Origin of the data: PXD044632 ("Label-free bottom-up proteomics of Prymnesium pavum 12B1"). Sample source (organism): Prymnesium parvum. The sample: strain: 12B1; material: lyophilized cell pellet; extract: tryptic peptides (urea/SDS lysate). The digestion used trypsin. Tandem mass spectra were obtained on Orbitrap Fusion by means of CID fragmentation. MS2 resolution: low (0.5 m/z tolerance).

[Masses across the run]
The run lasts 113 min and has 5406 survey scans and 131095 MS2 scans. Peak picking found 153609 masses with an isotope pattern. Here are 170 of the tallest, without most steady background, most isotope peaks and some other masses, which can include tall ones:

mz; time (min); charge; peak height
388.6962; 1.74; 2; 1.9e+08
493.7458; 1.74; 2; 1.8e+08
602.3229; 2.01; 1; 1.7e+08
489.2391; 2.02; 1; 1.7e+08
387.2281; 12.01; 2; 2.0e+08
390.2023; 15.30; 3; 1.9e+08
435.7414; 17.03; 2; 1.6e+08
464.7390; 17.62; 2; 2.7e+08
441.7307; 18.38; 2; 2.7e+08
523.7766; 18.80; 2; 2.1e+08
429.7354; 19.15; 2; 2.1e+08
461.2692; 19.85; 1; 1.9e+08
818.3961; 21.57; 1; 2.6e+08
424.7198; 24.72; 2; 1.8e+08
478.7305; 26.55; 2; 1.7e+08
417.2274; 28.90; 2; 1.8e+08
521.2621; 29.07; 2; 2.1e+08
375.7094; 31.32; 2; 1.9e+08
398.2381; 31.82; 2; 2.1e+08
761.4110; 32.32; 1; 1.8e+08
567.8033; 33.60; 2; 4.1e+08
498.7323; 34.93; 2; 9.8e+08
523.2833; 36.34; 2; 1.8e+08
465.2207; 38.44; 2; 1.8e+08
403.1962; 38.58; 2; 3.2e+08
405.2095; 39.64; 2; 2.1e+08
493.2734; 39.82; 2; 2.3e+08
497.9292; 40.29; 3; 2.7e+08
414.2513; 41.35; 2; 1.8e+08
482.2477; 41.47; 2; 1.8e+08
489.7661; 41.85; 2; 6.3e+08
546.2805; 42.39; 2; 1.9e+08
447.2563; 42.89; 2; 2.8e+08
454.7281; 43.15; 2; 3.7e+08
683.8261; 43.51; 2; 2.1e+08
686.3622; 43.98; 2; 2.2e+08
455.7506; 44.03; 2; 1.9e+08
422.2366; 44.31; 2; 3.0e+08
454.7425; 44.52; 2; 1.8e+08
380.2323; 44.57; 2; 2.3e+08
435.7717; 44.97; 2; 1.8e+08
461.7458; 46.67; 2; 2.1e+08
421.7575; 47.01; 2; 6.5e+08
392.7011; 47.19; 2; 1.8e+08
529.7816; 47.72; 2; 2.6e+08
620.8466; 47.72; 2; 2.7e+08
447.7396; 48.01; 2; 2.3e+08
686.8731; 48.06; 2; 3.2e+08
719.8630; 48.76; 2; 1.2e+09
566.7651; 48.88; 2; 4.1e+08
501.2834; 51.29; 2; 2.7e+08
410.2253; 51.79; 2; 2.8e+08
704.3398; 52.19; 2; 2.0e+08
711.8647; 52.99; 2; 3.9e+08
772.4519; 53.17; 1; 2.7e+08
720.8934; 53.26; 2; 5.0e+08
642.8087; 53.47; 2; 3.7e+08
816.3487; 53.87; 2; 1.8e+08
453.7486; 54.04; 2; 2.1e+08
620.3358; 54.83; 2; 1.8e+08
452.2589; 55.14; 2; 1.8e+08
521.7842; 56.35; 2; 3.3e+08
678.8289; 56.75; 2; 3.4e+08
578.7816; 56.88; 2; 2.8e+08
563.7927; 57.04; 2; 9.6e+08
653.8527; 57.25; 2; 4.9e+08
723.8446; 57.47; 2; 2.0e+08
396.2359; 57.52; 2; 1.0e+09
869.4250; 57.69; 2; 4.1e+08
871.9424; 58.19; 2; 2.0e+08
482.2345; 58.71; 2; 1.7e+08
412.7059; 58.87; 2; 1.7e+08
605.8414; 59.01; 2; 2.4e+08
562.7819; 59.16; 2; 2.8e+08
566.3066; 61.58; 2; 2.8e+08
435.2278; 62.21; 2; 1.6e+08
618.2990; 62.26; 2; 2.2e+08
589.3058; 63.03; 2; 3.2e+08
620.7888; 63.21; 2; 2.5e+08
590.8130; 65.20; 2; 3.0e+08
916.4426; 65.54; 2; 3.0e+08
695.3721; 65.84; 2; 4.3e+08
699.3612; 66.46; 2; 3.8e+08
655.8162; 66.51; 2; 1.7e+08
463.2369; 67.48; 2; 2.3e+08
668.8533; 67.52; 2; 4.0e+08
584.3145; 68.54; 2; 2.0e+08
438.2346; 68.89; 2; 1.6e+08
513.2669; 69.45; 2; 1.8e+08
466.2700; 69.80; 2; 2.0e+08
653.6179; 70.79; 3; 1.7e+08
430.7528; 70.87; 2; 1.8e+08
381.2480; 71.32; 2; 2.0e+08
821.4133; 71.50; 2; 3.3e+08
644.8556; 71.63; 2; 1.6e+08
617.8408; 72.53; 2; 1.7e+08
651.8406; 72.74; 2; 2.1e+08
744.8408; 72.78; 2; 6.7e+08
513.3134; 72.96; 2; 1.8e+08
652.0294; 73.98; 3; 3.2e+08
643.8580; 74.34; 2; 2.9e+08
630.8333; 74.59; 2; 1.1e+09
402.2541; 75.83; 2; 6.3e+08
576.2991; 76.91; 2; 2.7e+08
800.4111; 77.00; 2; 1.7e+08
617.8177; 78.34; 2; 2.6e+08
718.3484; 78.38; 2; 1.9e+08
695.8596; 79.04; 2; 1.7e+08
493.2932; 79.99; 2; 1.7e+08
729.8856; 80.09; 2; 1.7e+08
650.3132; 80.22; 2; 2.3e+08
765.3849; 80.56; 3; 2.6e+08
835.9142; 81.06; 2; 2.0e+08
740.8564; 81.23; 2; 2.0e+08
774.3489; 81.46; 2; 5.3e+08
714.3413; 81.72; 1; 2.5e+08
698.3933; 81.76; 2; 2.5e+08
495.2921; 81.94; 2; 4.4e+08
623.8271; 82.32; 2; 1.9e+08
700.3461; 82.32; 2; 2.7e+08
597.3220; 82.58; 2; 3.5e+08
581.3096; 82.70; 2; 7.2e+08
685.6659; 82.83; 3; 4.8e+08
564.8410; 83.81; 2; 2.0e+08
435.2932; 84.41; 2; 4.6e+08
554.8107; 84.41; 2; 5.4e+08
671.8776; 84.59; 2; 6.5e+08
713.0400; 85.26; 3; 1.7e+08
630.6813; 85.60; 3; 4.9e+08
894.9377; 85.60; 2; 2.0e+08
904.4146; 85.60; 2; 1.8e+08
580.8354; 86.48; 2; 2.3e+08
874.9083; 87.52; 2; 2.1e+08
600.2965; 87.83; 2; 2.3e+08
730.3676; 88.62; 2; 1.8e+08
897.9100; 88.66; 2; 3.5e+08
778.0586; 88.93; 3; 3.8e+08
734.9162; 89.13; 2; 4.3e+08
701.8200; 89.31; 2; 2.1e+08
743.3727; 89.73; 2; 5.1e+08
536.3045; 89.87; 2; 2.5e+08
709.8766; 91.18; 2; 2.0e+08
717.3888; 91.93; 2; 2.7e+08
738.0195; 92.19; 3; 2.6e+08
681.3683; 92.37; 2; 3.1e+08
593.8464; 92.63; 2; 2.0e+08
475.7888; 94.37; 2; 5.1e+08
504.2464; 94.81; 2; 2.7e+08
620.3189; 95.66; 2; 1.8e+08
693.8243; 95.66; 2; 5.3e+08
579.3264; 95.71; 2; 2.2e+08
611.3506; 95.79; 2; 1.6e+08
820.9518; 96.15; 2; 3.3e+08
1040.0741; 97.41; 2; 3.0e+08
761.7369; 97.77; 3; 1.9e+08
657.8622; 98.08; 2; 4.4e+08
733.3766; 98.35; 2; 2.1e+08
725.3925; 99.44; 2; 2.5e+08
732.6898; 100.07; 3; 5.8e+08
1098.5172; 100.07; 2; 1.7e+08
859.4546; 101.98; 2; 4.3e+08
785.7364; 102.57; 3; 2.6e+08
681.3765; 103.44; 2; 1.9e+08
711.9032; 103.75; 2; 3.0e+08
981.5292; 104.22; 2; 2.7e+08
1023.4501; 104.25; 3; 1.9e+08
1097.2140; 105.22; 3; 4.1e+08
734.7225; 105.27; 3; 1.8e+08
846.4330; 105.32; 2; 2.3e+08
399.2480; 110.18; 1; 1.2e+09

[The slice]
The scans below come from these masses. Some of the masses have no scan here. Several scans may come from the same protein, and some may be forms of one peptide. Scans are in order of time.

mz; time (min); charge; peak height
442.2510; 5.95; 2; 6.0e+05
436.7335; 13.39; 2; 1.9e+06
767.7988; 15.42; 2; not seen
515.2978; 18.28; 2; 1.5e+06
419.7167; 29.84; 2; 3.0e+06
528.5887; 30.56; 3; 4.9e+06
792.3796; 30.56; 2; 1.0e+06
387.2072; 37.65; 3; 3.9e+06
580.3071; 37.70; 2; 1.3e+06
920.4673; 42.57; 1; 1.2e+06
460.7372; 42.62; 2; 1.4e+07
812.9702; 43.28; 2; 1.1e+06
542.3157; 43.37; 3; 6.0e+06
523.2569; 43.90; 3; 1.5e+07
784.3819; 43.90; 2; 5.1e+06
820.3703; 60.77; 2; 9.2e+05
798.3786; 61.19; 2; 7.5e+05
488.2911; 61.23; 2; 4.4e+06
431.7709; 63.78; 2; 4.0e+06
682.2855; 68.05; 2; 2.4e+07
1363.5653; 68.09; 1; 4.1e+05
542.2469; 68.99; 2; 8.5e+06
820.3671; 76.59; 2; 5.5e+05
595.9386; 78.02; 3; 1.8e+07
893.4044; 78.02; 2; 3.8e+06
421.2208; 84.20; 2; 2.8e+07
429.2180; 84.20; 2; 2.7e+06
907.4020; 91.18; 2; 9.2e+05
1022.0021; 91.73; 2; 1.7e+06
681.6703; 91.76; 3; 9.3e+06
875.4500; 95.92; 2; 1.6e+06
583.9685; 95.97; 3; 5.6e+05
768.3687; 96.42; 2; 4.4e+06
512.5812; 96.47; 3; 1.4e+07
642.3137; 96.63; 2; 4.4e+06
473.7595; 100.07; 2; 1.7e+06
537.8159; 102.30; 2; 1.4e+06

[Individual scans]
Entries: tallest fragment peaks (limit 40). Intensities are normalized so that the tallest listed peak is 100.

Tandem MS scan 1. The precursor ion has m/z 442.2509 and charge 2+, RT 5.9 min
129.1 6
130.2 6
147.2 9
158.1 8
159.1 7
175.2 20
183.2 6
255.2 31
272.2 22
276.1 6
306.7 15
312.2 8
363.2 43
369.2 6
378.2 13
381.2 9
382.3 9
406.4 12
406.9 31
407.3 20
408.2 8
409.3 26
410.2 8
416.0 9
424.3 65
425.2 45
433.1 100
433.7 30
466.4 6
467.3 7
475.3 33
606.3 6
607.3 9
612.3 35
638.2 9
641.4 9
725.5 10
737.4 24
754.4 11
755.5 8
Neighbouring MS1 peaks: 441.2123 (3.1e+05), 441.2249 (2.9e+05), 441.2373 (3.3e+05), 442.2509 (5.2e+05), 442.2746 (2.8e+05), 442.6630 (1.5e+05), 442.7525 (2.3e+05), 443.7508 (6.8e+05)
Hits: {"SALHSAAVK": "very high"}
Marked peaks:
y1 +K	147.2
y5	475.3
y6 +H	612.3
y6 2+	306.7
y7 +L	725.5
y7 2+	363.2
b2 +SA	159.1
b3 +L	272.2
b4 +H	409.3
b7 +SAA	638.2
b8 +V	737.4
b8 2+	369.2
y1-H2O	129.1
y1-NH3	130.2
precursor-H2O 2+	433.1
b4 M+1	410.2

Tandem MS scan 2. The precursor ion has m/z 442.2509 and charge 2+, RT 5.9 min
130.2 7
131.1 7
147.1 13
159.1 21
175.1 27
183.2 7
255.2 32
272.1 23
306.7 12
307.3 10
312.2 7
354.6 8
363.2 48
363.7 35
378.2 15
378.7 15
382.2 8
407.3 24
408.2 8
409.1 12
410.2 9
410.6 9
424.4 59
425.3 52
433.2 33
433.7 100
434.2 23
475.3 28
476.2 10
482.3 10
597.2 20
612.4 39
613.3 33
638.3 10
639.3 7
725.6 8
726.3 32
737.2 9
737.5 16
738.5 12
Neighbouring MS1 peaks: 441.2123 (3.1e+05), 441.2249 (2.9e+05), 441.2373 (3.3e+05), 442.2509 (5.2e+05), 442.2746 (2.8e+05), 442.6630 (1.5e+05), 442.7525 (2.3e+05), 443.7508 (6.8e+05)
The same precursor as scan 1 and at about the same time. Recurring here: that scan's b7, b8, y1, y5, y6, y6 2+, y7 and y7 2+.
Hits: {"SALHSAAVK": "very high"}
Marked peaks:
y1 +K	147.1
y5	475.3
y6 +H	612.4
y6 2+	306.7
y7 +L	725.6
y7 2+	363.2
b2 +SA	159.1
b3 +L	272.1
b4 +H	409.1
b7 +SAA	638.3
b8 +V	737.5
y1-NH3	130.2
a2	131.1
precursor-H2O 2+	433.7
y5 M+1	476.2

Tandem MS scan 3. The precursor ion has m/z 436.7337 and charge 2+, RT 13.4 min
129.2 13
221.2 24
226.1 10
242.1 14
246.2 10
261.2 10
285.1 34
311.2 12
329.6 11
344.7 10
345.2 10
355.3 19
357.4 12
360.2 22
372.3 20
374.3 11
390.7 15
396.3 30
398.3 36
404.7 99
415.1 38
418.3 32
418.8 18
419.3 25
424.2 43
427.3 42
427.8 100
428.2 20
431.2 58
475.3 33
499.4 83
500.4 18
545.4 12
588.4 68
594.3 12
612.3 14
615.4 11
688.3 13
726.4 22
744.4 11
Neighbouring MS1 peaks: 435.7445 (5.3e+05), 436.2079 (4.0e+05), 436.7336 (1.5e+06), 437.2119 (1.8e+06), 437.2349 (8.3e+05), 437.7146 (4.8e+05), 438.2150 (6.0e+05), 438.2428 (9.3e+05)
Hits: {"M(ox)HITLNK": "very high"}
Marked peaks:
y2 +NK	261.2
y3 +L	374.3
y4 +T	475.3
y5 +I	588.4
b2 +M(ox)H	285.1
b3 +I	398.3
b4 +T	499.4
b5 +L	612.3
b6 +N	726.4
y1-H2O	129.2
b5-H2O	594.3
precursor-H2O 2+	427.8
b4 M+1	500.4

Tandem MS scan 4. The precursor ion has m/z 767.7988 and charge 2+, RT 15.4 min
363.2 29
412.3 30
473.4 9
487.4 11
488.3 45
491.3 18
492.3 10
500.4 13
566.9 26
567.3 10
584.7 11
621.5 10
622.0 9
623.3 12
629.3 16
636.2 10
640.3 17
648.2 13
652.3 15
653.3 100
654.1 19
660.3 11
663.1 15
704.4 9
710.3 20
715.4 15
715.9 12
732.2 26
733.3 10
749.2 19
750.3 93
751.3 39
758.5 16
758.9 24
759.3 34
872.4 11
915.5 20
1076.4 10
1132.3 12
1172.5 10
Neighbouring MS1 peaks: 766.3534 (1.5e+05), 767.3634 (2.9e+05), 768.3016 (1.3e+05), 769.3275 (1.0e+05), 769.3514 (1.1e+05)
Hits: {"DTADGC(cam)GTQEHGMR": "high"}
Marked peaks:
y3 +GMR	363.2
y4 +H	500.4
y5 +E	629.3
y8 +GTQ	915.5
y10 +GC(cam)	1132.3
y10 2+	566.9
y13 2+ +TAD	710.3
b11	1172.5
precursor-H2O 2+	758.9

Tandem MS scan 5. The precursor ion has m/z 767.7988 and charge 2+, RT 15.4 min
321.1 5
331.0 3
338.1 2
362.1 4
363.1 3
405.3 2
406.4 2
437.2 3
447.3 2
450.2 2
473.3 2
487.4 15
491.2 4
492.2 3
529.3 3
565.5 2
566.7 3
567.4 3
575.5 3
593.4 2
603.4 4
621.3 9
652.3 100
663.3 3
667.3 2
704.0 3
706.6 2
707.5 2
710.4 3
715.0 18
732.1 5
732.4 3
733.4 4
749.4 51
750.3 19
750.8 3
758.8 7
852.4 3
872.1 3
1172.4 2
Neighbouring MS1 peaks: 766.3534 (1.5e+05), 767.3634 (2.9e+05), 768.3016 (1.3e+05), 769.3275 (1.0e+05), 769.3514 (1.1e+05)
Same precursor as scan 4 and at about the same time. Recurring here: that scan's b11, y10 2+ and y13 2+.
Hits: {"DTADGC(cam)GTQEHGMR": "low"}
Marked peaks:
y10 2+	566.7
y13 2+ +TAD	710.4
b11	1172.4
precursor-H2O 2+	758.8

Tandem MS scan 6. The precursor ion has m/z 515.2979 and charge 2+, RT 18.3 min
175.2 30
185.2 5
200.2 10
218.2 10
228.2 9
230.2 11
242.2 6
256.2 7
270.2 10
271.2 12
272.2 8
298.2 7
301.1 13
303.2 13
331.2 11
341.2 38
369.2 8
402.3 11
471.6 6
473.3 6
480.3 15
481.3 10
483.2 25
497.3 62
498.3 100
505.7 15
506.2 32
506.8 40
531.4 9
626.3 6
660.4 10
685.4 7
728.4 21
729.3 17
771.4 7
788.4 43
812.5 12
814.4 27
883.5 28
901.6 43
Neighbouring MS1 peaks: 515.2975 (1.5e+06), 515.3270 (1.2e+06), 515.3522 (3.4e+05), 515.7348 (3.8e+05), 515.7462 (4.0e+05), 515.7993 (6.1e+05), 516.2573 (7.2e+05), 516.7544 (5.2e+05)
Hits: {"KIQEEALAK": "very high"}
Marked peaks:
y2 +AK	218.2
y3 +L	331.2
y4 +A	402.3
y5 +E	531.4
y6 +E	660.4
y7 +Q	788.4
y8 +I	901.6
b2 +KI	242.2
b7	812.5
b8 +A	883.5
y2-H2O	200.2
y7-NH3	771.4
precursor-H2O 2+	506.8

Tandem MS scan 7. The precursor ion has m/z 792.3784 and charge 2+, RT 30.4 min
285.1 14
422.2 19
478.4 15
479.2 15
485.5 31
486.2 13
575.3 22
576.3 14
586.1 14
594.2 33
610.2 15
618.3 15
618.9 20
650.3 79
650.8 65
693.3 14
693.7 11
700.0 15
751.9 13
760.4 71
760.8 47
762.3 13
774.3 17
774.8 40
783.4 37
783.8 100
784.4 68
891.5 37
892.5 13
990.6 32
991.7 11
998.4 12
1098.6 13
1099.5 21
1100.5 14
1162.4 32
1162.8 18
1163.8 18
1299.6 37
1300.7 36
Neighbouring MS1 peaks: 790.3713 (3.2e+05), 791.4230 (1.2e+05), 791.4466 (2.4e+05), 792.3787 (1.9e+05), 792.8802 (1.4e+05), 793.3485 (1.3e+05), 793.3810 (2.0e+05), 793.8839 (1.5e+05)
Hits: {"NAVHGDVSAM(ox)TPGGVR": "very high"}
Marked peaks:
y5	485.5
y9	891.5
y10 +V	990.6
y12 +GD	1162.4
y13 +H	1299.6
y13 2+	650.3
y14 2+ +V	700.0
b3 +NAV	285.1
b4 +H	422.2
b5 +G	479.2
b6 +D	594.2
b7 +V	693.3
b10 +SAM(ox)	998.4
b11 +T	1099.5
b8-H2O	762.3
precursor-H2O 2+	783.8
y9 M+1	892.5
y10 M+1	991.7
b11 M+1	1100.5
y13 M+1	1300.7

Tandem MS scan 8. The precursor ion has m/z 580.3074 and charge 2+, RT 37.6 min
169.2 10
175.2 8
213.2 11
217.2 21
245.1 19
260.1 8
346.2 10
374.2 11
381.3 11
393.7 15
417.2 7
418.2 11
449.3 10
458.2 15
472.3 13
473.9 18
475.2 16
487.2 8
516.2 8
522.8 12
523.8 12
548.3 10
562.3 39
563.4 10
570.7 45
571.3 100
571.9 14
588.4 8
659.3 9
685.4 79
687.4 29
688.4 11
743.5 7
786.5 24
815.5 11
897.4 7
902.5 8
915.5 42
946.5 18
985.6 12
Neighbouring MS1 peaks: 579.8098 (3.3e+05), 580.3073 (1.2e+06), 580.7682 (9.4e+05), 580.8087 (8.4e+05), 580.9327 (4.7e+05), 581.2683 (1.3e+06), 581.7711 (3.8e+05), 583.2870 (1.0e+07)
Hits: {"LMETPGIKDR": "very high"}
Marked peaks:
y1 +R	175.2
y3 +KD	418.2
y5 +GI	588.4
y6 +P	685.4
y7 +T	786.5
y7 2+	393.7
y8 +E	915.5
b2 +LM	245.1
b3 +E	374.2
b4 +T	475.2
b9	985.6
y8-H2O	897.4
y8-H2O 2+	449.3
a2	217.2
a3	346.2
y8 2+ or b4-NH3	458.2
precursor-H2O 2+	571.3

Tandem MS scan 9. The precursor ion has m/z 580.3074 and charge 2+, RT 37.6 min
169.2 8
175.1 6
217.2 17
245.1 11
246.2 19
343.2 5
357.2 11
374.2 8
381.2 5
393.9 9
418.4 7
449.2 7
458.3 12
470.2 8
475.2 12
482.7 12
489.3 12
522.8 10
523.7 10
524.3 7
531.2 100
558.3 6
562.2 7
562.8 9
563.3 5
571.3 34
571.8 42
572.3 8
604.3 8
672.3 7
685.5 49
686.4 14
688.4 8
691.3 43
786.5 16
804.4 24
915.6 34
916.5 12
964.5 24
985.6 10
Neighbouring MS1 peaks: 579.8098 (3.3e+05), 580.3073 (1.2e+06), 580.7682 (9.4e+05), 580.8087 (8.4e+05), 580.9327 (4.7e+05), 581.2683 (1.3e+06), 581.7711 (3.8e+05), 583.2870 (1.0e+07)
Same precursor as scan 8 and at about the same time. The peaks in common include that scan's b4, b9, y1, y3, y6, y7, y7 2+ and y8.
Hits: {"LMETPGIKDR": "very high"}
Marked peaks:
y1 +R	175.1
y3 +KD	418.4
y4 +I	531.2
y6 +PG	685.5
y6 2+	343.2
y7 +T	786.5
y7 2+	393.9
y8 +E	915.6
y8 2+	458.3
b2 +LM	245.1
b3 +E	374.2
b4 +T	475.2
b5 +P	572.3
b9	985.6
b3-NH3	357.2
a2	217.2
precursor-H2O 2+	571.8
y6 M+1	686.4
y8 M+1	916.5

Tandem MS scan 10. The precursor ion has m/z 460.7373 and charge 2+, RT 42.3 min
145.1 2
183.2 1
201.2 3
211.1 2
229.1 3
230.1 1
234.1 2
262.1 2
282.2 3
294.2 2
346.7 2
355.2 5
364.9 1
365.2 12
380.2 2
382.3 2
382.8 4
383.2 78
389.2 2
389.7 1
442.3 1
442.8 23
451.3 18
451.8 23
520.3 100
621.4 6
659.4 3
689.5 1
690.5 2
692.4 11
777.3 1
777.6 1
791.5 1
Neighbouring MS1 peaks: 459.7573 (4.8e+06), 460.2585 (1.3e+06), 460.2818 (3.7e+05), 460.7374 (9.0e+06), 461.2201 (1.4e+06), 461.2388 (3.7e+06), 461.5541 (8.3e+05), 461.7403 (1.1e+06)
Hits: {"EVATPEFK": "very high"}
Marked peaks:
y2 +FK	294.2
y4 +PE	520.3
y5 +T	621.4
y6 +A	692.4
b2 +EV	229.1
b3-H2O	282.2
b4-H2O	383.2
a2	201.2
precursor-H2O 2+	451.8

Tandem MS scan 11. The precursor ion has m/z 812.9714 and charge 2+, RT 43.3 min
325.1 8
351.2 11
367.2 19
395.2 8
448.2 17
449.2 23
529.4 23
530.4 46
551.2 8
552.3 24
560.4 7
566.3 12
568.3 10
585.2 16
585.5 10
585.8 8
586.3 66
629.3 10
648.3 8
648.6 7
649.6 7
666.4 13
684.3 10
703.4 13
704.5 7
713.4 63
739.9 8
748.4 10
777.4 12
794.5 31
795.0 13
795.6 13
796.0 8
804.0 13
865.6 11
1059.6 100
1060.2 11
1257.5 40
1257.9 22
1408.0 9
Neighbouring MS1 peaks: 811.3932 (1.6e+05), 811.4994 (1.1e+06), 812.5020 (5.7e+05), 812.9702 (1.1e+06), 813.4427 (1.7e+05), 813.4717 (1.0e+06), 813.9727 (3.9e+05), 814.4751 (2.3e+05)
Hits: {"AKPAPTPPPPPVSAVAK": "high"}
Marked peaks:
y9	865.6
y11 +PP	1059.6
y11 2+	530.4
y13 +PT	1257.5
y13 2+	629.3
y15 2+ +PA	713.4
b6	566.3
b15	1408.0
b16 2+ +A	739.9
b4-NH3	351.2
b5-NH3	448.2
precursor-H2O 2+	804.0

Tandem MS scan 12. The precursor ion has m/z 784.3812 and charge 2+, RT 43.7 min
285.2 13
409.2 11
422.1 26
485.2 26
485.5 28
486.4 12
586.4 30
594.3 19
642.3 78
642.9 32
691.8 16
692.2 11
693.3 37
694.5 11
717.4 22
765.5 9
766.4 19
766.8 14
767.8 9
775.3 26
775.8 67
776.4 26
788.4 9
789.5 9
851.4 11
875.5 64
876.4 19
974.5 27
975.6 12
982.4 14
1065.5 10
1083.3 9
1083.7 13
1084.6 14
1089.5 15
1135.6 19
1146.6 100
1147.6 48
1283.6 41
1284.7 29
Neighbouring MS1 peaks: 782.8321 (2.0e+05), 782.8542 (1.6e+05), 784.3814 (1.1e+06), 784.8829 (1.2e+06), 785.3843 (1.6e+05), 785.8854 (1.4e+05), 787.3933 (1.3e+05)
Against scan 7, the neutral mass is about 15.99 Da lighter. The peaks in common include scan 7's b3, b4, b6, b7 and y5. Shifted by that mass: that scan's b10 to 982.4, b11 to 1083.3, y9 to 875.5, y10 to 974.5, y12 to 1146.6.
Hits: {"NAVHGDVSAMTPGGVR": "very high"}
Marked peaks:
y5	485.5
y6 +T	586.4
y7 +M	717.4
y8 +A	788.4
y9 +S	875.5
y10 +V	974.5
y11 +D	1089.5
y12 +G	1146.6
y13 +H	1283.6
y13 2+	642.3
y14 2+ +V	691.8
b3 +NAV	285.2
b4 +H	422.1
b6 +GD	594.3
b7 +V	693.3
b9 +SA	851.4
b10 +M	982.4
b11 +T	1083.3
b11-H2O	1065.5
precursor-H2O 2+	775.8
b7 M+1	694.5
y9 M+1	876.4
y10 M+1	975.6
y12 M+1	1147.6
y13 M+1	1284.7

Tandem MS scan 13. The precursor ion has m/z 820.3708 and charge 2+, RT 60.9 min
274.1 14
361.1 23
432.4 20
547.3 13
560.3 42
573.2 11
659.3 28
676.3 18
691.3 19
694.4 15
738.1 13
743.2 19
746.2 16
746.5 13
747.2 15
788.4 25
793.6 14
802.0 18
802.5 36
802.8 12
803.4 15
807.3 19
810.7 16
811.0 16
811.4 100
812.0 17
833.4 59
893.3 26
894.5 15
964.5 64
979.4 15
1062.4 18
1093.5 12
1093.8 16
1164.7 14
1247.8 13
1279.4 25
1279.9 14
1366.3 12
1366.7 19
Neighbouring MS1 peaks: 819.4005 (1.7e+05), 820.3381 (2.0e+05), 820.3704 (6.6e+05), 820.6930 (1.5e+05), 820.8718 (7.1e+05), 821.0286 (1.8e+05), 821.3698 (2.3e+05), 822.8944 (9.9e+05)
Hits: {"LC(cam)SDAEMSSVQASVR": "very high"}
Marked peaks:
y4	432.4
y5 +Q	560.3
y6 +V	659.3
y7 +S	746.2
y8 +S	833.4
y9 +M	964.5
y10 +E	1093.5
y11 +A	1164.7
b5	547.3
b6 +E	676.3
b7 +M	807.3
b10-H2O	1062.4
b2 or y2	274.1
b3 or y3	361.1
b12 or y12	1279.4
b13 or y13	1366.3
precursor-H2O 2+	811.4

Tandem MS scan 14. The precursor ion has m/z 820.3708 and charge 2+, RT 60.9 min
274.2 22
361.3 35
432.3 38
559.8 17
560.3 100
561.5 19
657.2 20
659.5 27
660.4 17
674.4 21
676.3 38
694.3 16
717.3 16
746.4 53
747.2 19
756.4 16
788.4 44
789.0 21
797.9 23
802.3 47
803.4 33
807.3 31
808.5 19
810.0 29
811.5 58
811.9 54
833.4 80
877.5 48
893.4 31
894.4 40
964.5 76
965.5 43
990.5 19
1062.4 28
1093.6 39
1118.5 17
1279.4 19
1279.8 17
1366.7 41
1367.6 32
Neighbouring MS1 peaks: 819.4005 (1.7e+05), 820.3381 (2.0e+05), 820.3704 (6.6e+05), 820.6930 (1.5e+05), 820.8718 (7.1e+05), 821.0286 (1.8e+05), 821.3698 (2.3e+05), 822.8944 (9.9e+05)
The same precursor as scan 13 and at about the same time. Recurring here: that scan's b7, y4, y5, y6, y7, y8, y9 and y10.
Hits: {"LC(cam)SDAEMSSVQASVR": "very high"}
Marked peaks:
y3 +SVR	361.3
y4 +A	432.3
y5 +Q	560.3
y6 +V	659.5
y7 +S	746.4
y8 +S	833.4
y9 +M	964.5
y10 +E	1093.6
y13 +SDA	1366.7
b6	676.3
b7 +M	807.3
b8 +S	894.4
b10-H2O	1062.4
b2 or y2	274.2
b12 or y12	1279.4
precursor-H2O 2+	811.5
y5 M+1	561.5
b7 M+1	808.5
y9 M+1	965.5
y13 M+1	1367.6

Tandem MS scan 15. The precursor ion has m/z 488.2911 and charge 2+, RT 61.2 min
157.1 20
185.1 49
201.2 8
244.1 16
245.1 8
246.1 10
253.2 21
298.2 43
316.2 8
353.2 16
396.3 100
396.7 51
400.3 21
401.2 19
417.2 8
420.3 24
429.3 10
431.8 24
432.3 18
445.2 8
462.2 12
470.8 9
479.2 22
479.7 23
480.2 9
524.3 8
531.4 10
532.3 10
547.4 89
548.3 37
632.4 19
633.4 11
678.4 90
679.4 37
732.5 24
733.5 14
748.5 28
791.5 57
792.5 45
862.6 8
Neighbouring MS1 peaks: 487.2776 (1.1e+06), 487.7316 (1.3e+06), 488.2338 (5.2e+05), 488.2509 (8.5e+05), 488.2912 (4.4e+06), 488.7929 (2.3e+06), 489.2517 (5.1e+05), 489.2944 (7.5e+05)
Hits: {"LALMFRPK": "very high"}
Marked peaks:
y2 +PK	244.1
y3 +R	400.3
y4 +F	547.4
y5 +M	678.4
y6 +L	791.5
y6 2+	396.3
y7 +A	862.6
y7 2+	431.8
b2 +LA	185.1
b3 +L	298.2
b4 +M	429.3
b6 +FR	732.5
a2	157.1
precursor-H2O 2+	479.2
y4 M+1	548.3
y5 M+1	679.4
b6 M+1	733.5

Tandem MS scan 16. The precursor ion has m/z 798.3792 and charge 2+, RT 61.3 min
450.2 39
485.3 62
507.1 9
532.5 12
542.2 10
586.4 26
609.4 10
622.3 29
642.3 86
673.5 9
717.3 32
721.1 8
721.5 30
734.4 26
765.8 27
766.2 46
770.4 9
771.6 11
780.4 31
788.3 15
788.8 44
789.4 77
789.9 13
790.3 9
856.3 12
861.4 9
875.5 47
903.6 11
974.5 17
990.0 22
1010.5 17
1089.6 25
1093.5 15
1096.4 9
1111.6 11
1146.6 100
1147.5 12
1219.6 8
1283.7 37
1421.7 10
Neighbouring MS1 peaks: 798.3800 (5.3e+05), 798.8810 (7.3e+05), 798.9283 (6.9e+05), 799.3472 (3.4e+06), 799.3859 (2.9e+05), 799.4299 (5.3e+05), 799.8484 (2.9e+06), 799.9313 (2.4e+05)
Against scan 12, this peptide measures about 28.00 Da heavier. Shared peaks include that scan's y6, y7, y9, y10, y11, y12, y13 and y13 2+. Shifted by that mass: that scan's b4 to 450.2, b6 to 622.3, b7 to 721.5, b10 to 1010.5, b11 to 1111.6.
Hits: {"(fo)-NAVHGDVSAMTPGGVR": "high"}
Marked peaks:
y5	485.3
y6 +T	586.4
y7 +M	717.3
y9 +SA	875.5
y10 +V	974.5
y11 +D	1089.6
y12 +G	1146.6
y13 +H	1283.7
y13 2+	642.3
b4	450.2
b5 +G	507.1
b6 +D	622.3
b7 +V	721.5
b10 +SAM	1010.5
b11 +T	1111.6
b15	1421.7
y8-H2O	770.4
b9-H2O	861.4
b11-H2O	1093.5
precursor-H2O 2+	789.4
y12 M+1	1147.5

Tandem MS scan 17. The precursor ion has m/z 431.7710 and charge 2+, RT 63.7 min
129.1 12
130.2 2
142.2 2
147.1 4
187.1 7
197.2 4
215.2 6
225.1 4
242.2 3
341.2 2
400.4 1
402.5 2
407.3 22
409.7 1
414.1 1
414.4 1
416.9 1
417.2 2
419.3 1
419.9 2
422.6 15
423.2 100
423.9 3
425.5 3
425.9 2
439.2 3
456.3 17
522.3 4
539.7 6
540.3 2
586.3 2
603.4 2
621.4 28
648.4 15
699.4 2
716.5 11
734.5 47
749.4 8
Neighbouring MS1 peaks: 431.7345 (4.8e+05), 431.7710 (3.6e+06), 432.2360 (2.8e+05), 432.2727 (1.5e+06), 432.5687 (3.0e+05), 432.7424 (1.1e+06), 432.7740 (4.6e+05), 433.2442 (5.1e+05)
Hits: {"KLVDFLK": "very high"}
Marked peaks:
y1 +K	147.1
y3 +FL	407.3
y4 +D	522.3
y5 +V	621.4
y6 +L	734.5
b4	456.3
b6 +FL	716.5
y1-H2O	129.1
b2-NH3	225.1
b4-NH3	439.2
b5-NH3	586.3
b6-NH3	699.4
precursor-H2O 2+	423.2

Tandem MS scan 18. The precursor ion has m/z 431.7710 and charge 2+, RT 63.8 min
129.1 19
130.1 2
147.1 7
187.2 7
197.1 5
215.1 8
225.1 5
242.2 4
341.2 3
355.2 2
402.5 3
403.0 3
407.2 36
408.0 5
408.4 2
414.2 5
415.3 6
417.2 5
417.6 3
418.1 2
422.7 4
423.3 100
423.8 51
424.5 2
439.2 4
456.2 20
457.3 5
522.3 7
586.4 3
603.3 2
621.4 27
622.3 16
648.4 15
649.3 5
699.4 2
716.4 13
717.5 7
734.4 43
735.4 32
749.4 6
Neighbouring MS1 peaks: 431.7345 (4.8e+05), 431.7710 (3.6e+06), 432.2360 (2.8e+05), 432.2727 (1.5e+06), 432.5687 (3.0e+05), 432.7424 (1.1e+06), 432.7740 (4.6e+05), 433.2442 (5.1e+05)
The same precursor as scan 17 and at about the same time. Recurring here: that scan's b4, b6, y1, y3, y4, y5 and y6.
Hits: {"KLVDFLK": "very high"}
Marked peaks:
y1 +K	147.1
y3 +FL	407.2
y4 +D	522.3
y5 +V	621.4
y6 +L	734.4
b3 +KLV	341.2
b4 +D	456.2
b6 +FL	716.4
y1-H2O	129.1
b2-NH3	225.1
b4-NH3	439.2
b5-NH3	586.4
b6-NH3	699.4
precursor-H2O 2+	423.3
b4 M+1	457.3

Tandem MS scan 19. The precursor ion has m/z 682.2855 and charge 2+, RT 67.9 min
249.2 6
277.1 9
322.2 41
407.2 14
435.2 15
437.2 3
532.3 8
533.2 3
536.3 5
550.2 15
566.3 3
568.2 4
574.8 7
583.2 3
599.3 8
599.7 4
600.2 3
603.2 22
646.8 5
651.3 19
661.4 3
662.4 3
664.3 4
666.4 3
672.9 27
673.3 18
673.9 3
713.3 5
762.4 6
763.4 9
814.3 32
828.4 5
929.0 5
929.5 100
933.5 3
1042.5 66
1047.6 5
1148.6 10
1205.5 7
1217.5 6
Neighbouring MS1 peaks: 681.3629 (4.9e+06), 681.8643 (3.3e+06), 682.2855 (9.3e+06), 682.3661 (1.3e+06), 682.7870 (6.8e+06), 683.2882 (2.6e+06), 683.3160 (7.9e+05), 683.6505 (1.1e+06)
Hits: {"TGYIDYDEMEK": "very high"}
Marked peaks:
y3 +MEK	407.2
y4 +E	536.3
y5 +D	651.3
y6 +Y	814.3
y7 +D	929.5
y8 +I	1042.5
y9 +Y	1205.5
y9 2+	603.2
b3 +TGY	322.2
b4 +I	435.2
b5 +D	550.2
b6 +Y	713.3
b7 +D	828.4
b10 +EME	1217.5
b5-H2O	532.3
precursor-H2O 2+	673.3
b5-H2O M+1	533.2

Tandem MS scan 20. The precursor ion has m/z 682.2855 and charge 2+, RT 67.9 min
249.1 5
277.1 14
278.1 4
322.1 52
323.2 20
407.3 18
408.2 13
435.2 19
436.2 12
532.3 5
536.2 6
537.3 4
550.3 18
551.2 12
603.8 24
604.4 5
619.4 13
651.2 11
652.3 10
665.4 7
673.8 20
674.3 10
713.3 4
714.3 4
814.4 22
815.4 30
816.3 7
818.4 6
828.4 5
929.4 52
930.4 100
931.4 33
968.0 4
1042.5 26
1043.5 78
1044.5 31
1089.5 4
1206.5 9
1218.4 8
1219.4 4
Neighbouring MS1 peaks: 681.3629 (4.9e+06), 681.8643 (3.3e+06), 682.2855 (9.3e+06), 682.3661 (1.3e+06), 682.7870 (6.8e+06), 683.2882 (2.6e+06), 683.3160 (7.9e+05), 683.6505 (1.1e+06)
Same precursor as scan 19 and at about the same time. The peaks in common include that scan's b5, b6, b7, y4, y5, y6, y7 and y8.
Hits: {"TGYIDYDEMEK": "very high"}
Marked peaks:
y4	536.2
y5 +D	651.2
y6 +Y	814.4
y7 +D	929.4
y8 +I	1042.5
b3 +TGY	322.1
b4 +I	435.2
b5 +D	550.3
b6 +Y	713.3
b7 +D	828.4
b5-H2O	532.3
y3 or a4	407.3

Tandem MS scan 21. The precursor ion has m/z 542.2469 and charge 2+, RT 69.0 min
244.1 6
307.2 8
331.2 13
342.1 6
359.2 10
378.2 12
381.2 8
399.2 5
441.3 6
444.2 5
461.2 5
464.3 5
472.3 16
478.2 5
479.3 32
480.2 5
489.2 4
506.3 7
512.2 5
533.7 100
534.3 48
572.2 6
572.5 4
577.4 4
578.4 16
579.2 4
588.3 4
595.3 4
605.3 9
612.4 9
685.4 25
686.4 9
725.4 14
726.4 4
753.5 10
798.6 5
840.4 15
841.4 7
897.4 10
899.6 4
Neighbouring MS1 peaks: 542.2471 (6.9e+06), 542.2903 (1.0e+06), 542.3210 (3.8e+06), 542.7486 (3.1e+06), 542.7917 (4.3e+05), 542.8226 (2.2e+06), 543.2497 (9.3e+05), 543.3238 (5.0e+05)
Hits: {"WGDFVTAC(cam)K": "very high"}
Marked peaks:
y2 +C(cam)K	307.2
y3 +A	378.2
y4 +T	479.3
y5 +V	578.4
y6 +F	725.4
y7 +D	840.4
y8 +G	897.4
b2 +WG	244.1
b3 +D	359.2
b4 +F	506.3
b5 +V	605.3
y4-H2O	461.2
b3-NH3	342.1
a3	331.2
a5	577.4
precursor-H2O 2+	533.7
y4 M+1	480.2
y5 M+1	579.2
y6 M+1	726.4
y7 M+1	841.4

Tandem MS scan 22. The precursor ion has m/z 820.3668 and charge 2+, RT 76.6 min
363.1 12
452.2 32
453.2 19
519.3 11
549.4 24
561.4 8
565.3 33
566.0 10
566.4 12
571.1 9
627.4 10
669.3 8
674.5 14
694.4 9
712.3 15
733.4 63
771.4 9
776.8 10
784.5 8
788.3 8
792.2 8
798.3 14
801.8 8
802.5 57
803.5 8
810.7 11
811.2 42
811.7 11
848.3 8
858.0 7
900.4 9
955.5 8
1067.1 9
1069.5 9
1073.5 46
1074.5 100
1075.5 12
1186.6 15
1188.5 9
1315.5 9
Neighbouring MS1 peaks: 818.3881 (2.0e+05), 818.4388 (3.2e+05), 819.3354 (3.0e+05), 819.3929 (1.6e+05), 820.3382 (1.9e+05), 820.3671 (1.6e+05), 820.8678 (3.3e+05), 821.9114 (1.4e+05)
Hits: {"SSPLDANDQYWSTR": "very high"}
Marked peaks:
y3 +STR	363.1
y4 +W	549.4
y5 +Y	712.3
y7 +DQ	955.5
y8 +N	1069.5
y12 2+	733.4
y13 2+ +S	776.8
y5-H2O	694.4
b10-H2O	1073.5
b10-NH3	1074.5
a9	900.4
b6 or y9 2+	571.1
precursor-H2O 2+	811.2
b10-NH3 M+1	1075.5

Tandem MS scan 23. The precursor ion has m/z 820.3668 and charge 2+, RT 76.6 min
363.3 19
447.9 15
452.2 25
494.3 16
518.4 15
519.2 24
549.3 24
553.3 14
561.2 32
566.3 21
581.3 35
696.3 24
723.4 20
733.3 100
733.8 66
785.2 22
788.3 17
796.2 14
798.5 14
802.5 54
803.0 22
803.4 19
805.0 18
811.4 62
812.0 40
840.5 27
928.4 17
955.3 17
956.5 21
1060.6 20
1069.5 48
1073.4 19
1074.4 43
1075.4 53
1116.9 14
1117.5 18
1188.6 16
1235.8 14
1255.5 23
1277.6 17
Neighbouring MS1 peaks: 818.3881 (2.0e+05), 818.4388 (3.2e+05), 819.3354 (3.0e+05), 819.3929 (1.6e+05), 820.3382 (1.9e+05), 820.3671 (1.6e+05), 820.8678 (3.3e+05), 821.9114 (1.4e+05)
Same precursor as scan 22 and at about the same time. Recurring here: scan 22's y3, y4, y7, y8 and y12 2+.
Hits: {"SSPLDANDQYWSTR": "very high"}
Marked peaks:
y3 +STR	363.3
y4 +W	549.3
y6 +QY	840.5
y7 +D	955.3
y8 +N	1069.5
y10 +DA	1255.5
y12 2+ +PL	733.3
b9	928.4
b11 +YW	1277.6
b6-H2O	553.3
b10-H2O	1073.4
b10-NH3	1074.4
precursor-H2O 2+	811.4

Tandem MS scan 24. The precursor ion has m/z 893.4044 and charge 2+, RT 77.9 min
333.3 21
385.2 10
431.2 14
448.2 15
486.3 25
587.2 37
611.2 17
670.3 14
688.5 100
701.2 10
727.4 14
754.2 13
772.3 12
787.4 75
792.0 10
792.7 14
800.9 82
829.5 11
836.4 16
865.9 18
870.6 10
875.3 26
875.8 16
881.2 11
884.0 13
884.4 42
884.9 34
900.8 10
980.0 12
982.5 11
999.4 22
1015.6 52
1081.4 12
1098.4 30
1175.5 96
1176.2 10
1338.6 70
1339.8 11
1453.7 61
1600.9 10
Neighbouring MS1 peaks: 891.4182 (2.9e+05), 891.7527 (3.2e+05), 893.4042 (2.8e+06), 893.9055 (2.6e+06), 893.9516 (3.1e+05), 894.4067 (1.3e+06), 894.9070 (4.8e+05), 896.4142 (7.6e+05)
Hits: {"NAFDYC(cam)DIVTTTTHK": "very high"}
Marked peaks:
y3 +THK	385.2
y4 +T	486.3
y5 +T	587.2
y6 +T	688.5
y7 +V	787.4
y9 +DI	1015.6
y10 +C(cam)	1175.5
y11 +Y	1338.6
y12 +D	1453.7
y12 2+	727.4
y13 +F	1600.9
y13 2+	800.9
y14 2+ +A	836.4
b3 +NAF	333.3
b4 +D	448.2
b5 +Y	611.2
b8 +C(cam)DI	999.4
b9 +V	1098.4
y13-H2O 2+	792.0
b4-NH3	431.2
b6-NH3	754.2
b9-NH3	1081.4
y6-H2O or y11 2+	670.3
precursor-H2O 2+	884.4
y11 M+1	1339.8

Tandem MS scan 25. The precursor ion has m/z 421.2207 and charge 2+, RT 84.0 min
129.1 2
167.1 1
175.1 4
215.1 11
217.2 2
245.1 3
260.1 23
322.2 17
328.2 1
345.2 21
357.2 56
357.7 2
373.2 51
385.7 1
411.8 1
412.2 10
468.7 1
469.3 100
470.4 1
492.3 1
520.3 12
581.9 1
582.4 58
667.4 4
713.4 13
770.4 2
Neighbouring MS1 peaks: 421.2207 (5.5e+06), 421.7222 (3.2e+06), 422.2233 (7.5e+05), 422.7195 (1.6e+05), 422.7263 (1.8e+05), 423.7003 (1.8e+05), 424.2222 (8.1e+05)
Hits: {"AGMIFFR": "high"}
Marked peaks:
y1 +R	175.1
y2 +F	322.2
y3 +F	469.3
y4 +I	582.4
y5 +M	713.4
y5 2+	357.2
y6 +G	770.4
b2 +AG	129.1
b3 +M	260.1
b4 +I	373.2
b5 +F	520.3
b6 +F	667.4
a4	345.2
precursor-H2O 2+	412.2
y3 M+1	470.4

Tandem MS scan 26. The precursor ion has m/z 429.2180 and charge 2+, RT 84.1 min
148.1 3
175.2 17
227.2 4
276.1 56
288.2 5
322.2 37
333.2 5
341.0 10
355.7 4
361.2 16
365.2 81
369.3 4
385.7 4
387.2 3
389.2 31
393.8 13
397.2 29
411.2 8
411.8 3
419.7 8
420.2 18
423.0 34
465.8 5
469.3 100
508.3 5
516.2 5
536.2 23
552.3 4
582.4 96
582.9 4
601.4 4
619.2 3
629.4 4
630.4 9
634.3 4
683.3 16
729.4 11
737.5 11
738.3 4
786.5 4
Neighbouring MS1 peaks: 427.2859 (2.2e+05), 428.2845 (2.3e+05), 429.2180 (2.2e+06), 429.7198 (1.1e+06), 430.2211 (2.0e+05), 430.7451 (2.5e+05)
Relative to scan 25, this peptide measures about 15.99 Da heavier. The peaks in common include that scan's y1, y2, y3 and y4. Moved by the same mass: scan 25's b3 to 276.1, b4 to 389.2, b5 to 536.2, b6 to 683.3, y5 to 729.4.
Hits: {"AGM(ox)IFFR": "high"}
Marked peaks:
y1 +R	175.2
y2 +F	322.2
y3 +F	469.3
y4 +I	582.4
y5 +M(ox)	729.4
y5 2+	365.2
y6 +G	786.5
y6 2+	393.8
b3 +AGM(ox)	276.1
b4 +I	389.2
b5 +F	536.2
b6 +F	683.3
a4	361.2
a5	508.3
precursor-H2O 2+	420.2

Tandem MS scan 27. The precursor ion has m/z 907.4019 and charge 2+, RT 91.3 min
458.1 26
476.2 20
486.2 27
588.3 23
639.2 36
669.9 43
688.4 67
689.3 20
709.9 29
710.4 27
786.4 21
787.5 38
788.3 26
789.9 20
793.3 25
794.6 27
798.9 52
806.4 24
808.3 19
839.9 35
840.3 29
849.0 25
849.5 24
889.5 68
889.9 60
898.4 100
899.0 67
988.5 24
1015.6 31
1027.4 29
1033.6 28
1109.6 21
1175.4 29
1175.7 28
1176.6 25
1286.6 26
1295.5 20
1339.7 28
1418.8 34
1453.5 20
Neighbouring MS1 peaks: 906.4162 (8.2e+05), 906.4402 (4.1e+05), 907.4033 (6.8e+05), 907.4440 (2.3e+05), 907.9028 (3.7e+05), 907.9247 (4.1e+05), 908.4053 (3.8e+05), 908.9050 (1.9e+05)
Relative to scan 24, this peptide measures about 27.99 Da heavier. Shared peaks include that scan's y4, y6, y7, y9, y10 and y12. Shifted by that mass: that scan's b4 to 476.2, b5 to 639.2, b8 to 1027.4.
Hits: {"(fo)-NAFDYC(cam)DIVTTTTHK": "high"}
Marked peaks:
y4	486.2
y6 +TT	688.4
y7 +V	787.5
y9 +DI	1015.6
y10 +C(cam)	1175.4
y10 2+	588.3
y11 2+ +Y	669.9
y12 +D	1453.5
b4	476.2
b5 +Y	639.2
b8 +C(cam)DI	1027.4
b4-H2O	458.1
precursor-H2O 2+	898.4
y6 M+1	689.3

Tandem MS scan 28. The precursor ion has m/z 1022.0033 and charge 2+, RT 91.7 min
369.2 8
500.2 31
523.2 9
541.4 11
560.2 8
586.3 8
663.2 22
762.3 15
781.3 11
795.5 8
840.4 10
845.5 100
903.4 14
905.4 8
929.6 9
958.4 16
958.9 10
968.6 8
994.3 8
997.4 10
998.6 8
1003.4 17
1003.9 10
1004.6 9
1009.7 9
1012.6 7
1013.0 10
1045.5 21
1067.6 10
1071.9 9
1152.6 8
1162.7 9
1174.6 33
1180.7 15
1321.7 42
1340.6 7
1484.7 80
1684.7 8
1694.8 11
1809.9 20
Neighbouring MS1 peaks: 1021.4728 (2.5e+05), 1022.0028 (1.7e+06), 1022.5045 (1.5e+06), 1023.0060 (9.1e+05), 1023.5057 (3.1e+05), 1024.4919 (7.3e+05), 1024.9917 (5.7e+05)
Hits: {"VSATSIYFESLPYHVDSK": "very high"}
Marked peaks:
y7	845.5
y8 +L	958.4
y9 +S	1045.5
y9 2+	523.2
y10 +E	1174.6
y11 +F	1321.7
y12 +Y	1484.7
y14 +SI	1684.7
b15	1694.8
b16 +D	1809.9
b16 2+	905.4
b6-H2O	541.4
b10-H2O	1067.6
b11-H2O	1180.7
precursor-H2O 2+	1013.0

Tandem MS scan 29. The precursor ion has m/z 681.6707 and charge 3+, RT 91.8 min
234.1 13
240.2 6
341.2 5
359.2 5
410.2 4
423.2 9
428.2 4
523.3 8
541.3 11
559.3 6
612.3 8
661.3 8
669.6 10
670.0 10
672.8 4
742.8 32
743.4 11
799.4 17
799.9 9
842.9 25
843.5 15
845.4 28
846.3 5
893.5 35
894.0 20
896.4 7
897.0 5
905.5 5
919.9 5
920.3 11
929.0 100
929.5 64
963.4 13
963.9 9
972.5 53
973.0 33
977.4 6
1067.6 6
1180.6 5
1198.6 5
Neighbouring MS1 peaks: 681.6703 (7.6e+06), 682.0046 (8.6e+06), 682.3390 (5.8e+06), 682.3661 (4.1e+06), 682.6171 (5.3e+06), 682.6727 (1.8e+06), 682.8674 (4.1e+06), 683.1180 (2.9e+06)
The same neutral mass as scan 28, in a different charge state and at about the same time. Shared peaks include that scan's b16 2+, y7 and y9 2+.
Hits: {"VSATSIYFESLPYHVDSK": "very high"}
Marked peaks:
y2 +SK	234.1
y7	845.4
y7 2+	423.2
y9 2+ +SL	523.3
y11 2+ +FE	661.3
y12 2+ +Y	742.8
y13 2+ +I	799.4
y14 2+ +S	842.9
y15 2+ +T	893.5
y16 2+ +A	929.0
y17 2+ +S	972.5
b4	359.2
b6 +SI	559.3
b11	1198.6
b16 2+	905.5
y16-H2O 2+	919.9
y17-H2O 2+	963.4
b3-H2O	240.2
b4-H2O	341.2
b5-H2O	428.2
b6-H2O	541.3
b10-H2O	1067.6
b11-H2O	1180.6
b16-H2O 2+	896.4
y7 M+1	846.3

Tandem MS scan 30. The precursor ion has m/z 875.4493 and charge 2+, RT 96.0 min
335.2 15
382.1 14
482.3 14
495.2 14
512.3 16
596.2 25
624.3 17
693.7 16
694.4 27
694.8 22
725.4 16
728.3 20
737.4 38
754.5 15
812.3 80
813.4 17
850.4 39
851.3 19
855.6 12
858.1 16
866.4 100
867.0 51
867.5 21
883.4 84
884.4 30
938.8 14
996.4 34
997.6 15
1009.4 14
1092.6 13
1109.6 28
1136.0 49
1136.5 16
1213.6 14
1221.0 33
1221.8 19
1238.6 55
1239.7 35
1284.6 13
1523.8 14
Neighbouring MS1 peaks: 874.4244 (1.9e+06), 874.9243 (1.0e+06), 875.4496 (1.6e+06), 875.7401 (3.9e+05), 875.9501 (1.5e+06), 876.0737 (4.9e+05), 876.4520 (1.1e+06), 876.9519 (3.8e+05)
Hits: {"QVNGIELIASENFTSK": "very high"}
Marked peaks:
y3 +TSK	335.2
y4 +F	482.3
y5 +N	596.2
y6 +E	725.4
y7 +S	812.3
y8 +A	883.4
y9 +I	996.4
y10 +L	1109.6
y11 +E	1238.6
b5	512.3
b7 +EL	754.5
b9 +IA	938.8
y10-NH3	1092.6
b4-NH3	382.1
b5-NH3	495.2
b6-NH3	624.3
b7-NH3	737.4
b8-NH3	850.4
b11-H2O	1136.5
precursor-H2O 2+	866.4
y7 M+1	813.4
b8-NH3 M+1	851.3
y8 M+1	884.4
y9 M+1	997.6
y11 M+1	1239.7

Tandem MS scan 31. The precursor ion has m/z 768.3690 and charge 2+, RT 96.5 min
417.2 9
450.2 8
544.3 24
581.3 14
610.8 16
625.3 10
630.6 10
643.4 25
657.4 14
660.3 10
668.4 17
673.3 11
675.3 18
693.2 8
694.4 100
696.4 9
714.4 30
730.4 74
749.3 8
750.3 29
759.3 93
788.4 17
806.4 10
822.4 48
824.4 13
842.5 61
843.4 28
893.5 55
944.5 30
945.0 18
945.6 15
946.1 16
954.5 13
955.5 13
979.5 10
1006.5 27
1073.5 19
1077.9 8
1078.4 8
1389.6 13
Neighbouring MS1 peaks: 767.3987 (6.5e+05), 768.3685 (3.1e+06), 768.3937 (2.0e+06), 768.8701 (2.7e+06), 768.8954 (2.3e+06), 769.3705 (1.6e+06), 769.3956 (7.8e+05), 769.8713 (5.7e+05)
Hits: {"EADFETIGEFLHK": "very high"}
Marked peaks:
y4	544.3
y5 +E	673.3
y6 +G	730.4
y7 +I	843.4
y8 +T	944.5
y9 +E	1073.5
y10 2+ +F	610.8
y11 2+ +D	668.4
b6	693.2
b7 +I	806.4
b12	1389.6
b6-H2O	675.3
b7-H2O	788.4
precursor-H2O 2+	759.3

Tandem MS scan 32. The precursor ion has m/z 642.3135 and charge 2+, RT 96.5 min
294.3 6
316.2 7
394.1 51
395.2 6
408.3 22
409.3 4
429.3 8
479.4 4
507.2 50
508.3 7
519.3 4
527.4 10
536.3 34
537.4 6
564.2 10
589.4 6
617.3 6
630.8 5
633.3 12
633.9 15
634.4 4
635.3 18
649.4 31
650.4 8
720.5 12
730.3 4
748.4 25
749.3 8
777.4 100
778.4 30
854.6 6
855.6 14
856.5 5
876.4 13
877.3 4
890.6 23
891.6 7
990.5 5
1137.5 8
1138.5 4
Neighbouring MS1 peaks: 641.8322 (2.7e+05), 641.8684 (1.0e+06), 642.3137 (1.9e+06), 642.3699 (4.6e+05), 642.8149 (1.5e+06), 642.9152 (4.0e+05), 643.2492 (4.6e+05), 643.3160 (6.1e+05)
Hits: {"DDYLGALQNFK": "very high"}
Marked peaks:
y2 +FK	294.3
y3 +N	408.3
y4 +Q	536.3
y5 +L	649.4
y6 +A	720.5
y7 +G	777.4
y8 +L	890.6
y9 2+ +Y	527.4
b3 +DDY	394.1
b4 +L	507.2
b5 +G	564.2
b6 +A	635.3
b7 +L	748.4
b8 +Q	876.4
b9 +N	990.5
b10 +F	1137.5
y4-NH3	519.3
b6-H2O	617.3
b7-H2O	730.3
a4	479.4
precursor-H2O 2+	633.3
b3 M+1	395.2
y3 M+1	409.3
b4 M+1	508.3
y4 M+1	537.4
y5 M+1	650.4
b7 M+1	749.3
y7 M+1	778.4
b8 M+1	877.3
y8 M+1	891.6
b10 M+1	1138.5

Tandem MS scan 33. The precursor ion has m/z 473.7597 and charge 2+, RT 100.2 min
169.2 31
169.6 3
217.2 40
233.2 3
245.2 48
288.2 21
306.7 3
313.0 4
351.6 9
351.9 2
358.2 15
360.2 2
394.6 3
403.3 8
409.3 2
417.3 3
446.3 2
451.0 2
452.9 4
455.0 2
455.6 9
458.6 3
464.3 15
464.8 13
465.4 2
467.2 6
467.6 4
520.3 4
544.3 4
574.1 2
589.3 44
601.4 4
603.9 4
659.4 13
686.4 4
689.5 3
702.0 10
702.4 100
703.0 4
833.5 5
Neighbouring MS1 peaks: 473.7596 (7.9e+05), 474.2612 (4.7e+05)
Hits: {"LMLWDLR": "moderate", "LMIWDLR": "very low"}
Marked peaks under the best match:
y2 +LR	288.2
y3 +D	403.3
y4 +W	589.3
y5 +L	702.4
y5 2+	351.6
y6 +M	833.5
y6 2+	417.3
b2 +LM	245.2
b3 +L	358.2
b4 +W	544.3
b5 +D	659.4
a2	217.2
precursor-H2O 2+	464.8

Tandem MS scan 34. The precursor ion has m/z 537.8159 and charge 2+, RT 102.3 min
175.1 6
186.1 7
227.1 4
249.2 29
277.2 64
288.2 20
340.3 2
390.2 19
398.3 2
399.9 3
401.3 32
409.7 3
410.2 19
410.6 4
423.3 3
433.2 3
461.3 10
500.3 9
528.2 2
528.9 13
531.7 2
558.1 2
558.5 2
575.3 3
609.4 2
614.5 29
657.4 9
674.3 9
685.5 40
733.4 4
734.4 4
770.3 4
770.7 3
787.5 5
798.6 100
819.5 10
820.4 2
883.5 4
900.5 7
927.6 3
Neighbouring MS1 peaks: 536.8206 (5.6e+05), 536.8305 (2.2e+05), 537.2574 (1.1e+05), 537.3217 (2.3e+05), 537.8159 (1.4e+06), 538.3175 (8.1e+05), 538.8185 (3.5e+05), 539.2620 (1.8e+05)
Hits: {"FELANVLLR": "very high"}
Marked peaks:
y1 +R	175.1
y2 +L	288.2
y3 +L	401.3
y4 +V	500.3
y5 +N	614.5
y6 +A	685.5
y7 +L	798.6
y7 2+	399.9
y8 +E	927.6
b2 +FE	277.2
b3 +L	390.2
b4 +A	461.3
b5 +N	575.3
b6 +V	674.3
b7 +L	787.5
b8 +L	900.5
b6-NH3	657.4
b8-NH3	883.5
a2	249.2
a4	433.2
precursor-H2O 2+	528.9

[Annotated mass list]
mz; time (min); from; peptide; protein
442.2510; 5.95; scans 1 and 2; SALHSAAVK; Uncharacterized protein (A0AB34K339)
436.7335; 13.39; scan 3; M(ox)HITLNK; Serine hydroxymethyltransferase (A0AB34J648)
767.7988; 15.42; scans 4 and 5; DTADGC(cam)GTQEHGMR; Fibronectin type-II domain-containing protein (A0AB34JR36)
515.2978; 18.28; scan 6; KIQEEALAK; Uncharacterized protein (A0AB34K339)
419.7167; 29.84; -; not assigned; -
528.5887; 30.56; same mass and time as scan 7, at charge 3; NAVHGDVSAM(ox)TPGGVR; Serine hydroxymethyltransferase (A0AB34J648)
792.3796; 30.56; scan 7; NAVHGDVSAM(ox)TPGGVR; Serine hydroxymethyltransferase (A0AB34J648)
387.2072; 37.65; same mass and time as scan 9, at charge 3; LMETPGIKDR; Sugar phosphate transporter domain-containing protein (A0AB34IGZ6)
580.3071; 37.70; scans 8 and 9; LMETPGIKDR; Sugar phosphate transporter domain-containing protein (A0AB34IGZ6)
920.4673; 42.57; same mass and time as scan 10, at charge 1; EVATPEFK; Serine hydroxymethyltransferase (A0AB34J648)
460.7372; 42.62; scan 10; EVATPEFK; Serine hydroxymethyltransferase (A0AB34J648)
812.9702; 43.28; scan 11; AKPAPTPPPPPVSAVAK; Sugar phosphate transporter domain-containing protein (A0AB34IGZ6)
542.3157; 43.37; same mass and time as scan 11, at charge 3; AKPAPTPPPPPVSAVAK; Sugar phosphate transporter domain-containing protein (A0AB34IGZ6)
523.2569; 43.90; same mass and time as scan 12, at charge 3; NAVHGDVSAMTPGGVR; Serine hydroxymethyltransferase (A0AB34J648)
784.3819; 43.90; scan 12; NAVHGDVSAMTPGGVR; Serine hydroxymethyltransferase (A0AB34J648)
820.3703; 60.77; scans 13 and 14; LC(cam)SDAEMSSVQASVR; Fibronectin type-II domain-containing protein (A0AB34JR36)
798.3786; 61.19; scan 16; (fo)-NAVHGDVSAMTPGGVR; Serine hydroxymethyltransferase (A0AB34J648)
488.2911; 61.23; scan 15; LALMFRPK; Serine hydroxymethyltransferase (A0AB34J648)
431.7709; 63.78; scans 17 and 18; KLVDFLK; Serine hydroxymethyltransferase (A0AB34J648)
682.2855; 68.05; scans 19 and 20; TGYIDYDEMEK; Serine hydroxymethyltransferase (A0AB34J648)
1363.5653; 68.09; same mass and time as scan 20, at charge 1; TGYIDYDEMEK; Serine hydroxymethyltransferase (A0AB34J648)
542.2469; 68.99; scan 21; WGDFVTAC(cam)K; Sugar phosphate transporter domain-containing protein (A0AB34IGZ6)
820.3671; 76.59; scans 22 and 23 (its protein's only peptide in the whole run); SSPLDANDQYWSTR; Hexosyltransferase (A0AB34ISX4) (rests on one peptide)
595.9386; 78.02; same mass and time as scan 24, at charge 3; NAFDYC(cam)DIVTTTTHK; Serine hydroxymethyltransferase (A0AB34J648)
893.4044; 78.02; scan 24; NAFDYC(cam)DIVTTTTHK; Serine hydroxymethyltransferase (A0AB34J648)
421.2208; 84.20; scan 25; AGMIFFR; Serine hydroxymethyltransferase (A0AB34J648)
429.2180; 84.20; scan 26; AGM(ox)IFFR; Serine hydroxymethyltransferase (A0AB34J648)
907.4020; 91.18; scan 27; (fo)-NAFDYC(cam)DIVTTTTHK; Serine hydroxymethyltransferase (A0AB34J648)
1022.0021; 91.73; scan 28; VSATSIYFESLPYHVDSK; Serine hydroxymethyltransferase (A0AB34J648)
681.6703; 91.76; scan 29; VSATSIYFESLPYHVDSK; Serine hydroxymethyltransferase (A0AB34J648)
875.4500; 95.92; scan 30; QVNGIELIASENFTSK; Serine hydroxymethyltransferase (A0AB34J648)
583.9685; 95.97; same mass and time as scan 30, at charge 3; QVNGIELIASENFTSK; Serine hydroxymethyltransferase (A0AB34J648)
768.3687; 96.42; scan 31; EADFETIGEFLHK; Serine hydroxymethyltransferase (A0AB34J648)
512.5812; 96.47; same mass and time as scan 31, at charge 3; EADFETIGEFLHK; Serine hydroxymethyltransferase (A0AB34J648)
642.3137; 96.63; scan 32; DDYLGALQNFK; Uncharacterized protein (A0AB34IE25)
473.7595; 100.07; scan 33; LMLWDLR (I or L uncertain); Serine hydroxymethyltransferase (A0AB34J648)
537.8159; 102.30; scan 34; FELANVLLR; Thioredoxin domain-containing protein (A0AB34J036)

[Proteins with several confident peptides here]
- Scans 1, 2 and 6: 2 peptides of Uncharacterized protein (AB1Y20_008906, A0AB34K339). These scans cover residues 45-53 and 142-150 of its 201 residues.
- Scans 3, 7, 10, 12, 15, 16, 17, 18, 19, 20, 24, 25, 26, 27, 28, 29, 30, 31 and 33: 12 peptides of Serine hydroxymethyltransferase (AB1Y20_004229, A0AB34J648). These scans cover residues 50-65, 166-202, 249-263, 270-276, 318-325, 358-364, 380-402, 415-427 and 442-448 of its 478 residues.
- Scans 4, 13 and 14: 2 peptides of Fibronectin type-II domain-containing protein (AB1Y20_018089, A0AB34JR36). These scans cover residues 52-65 and 253-267 of its 504 residues. Scan 5 may belong here too.
- Scans 8, 9, 11 and 21: 3 peptides of Sugar phosphate transporter domain-containing protein (AB1Y20_014108, A0AB34IGZ6). These scans cover residues 51-67, 244-253 and 284-292 of its 372 residues.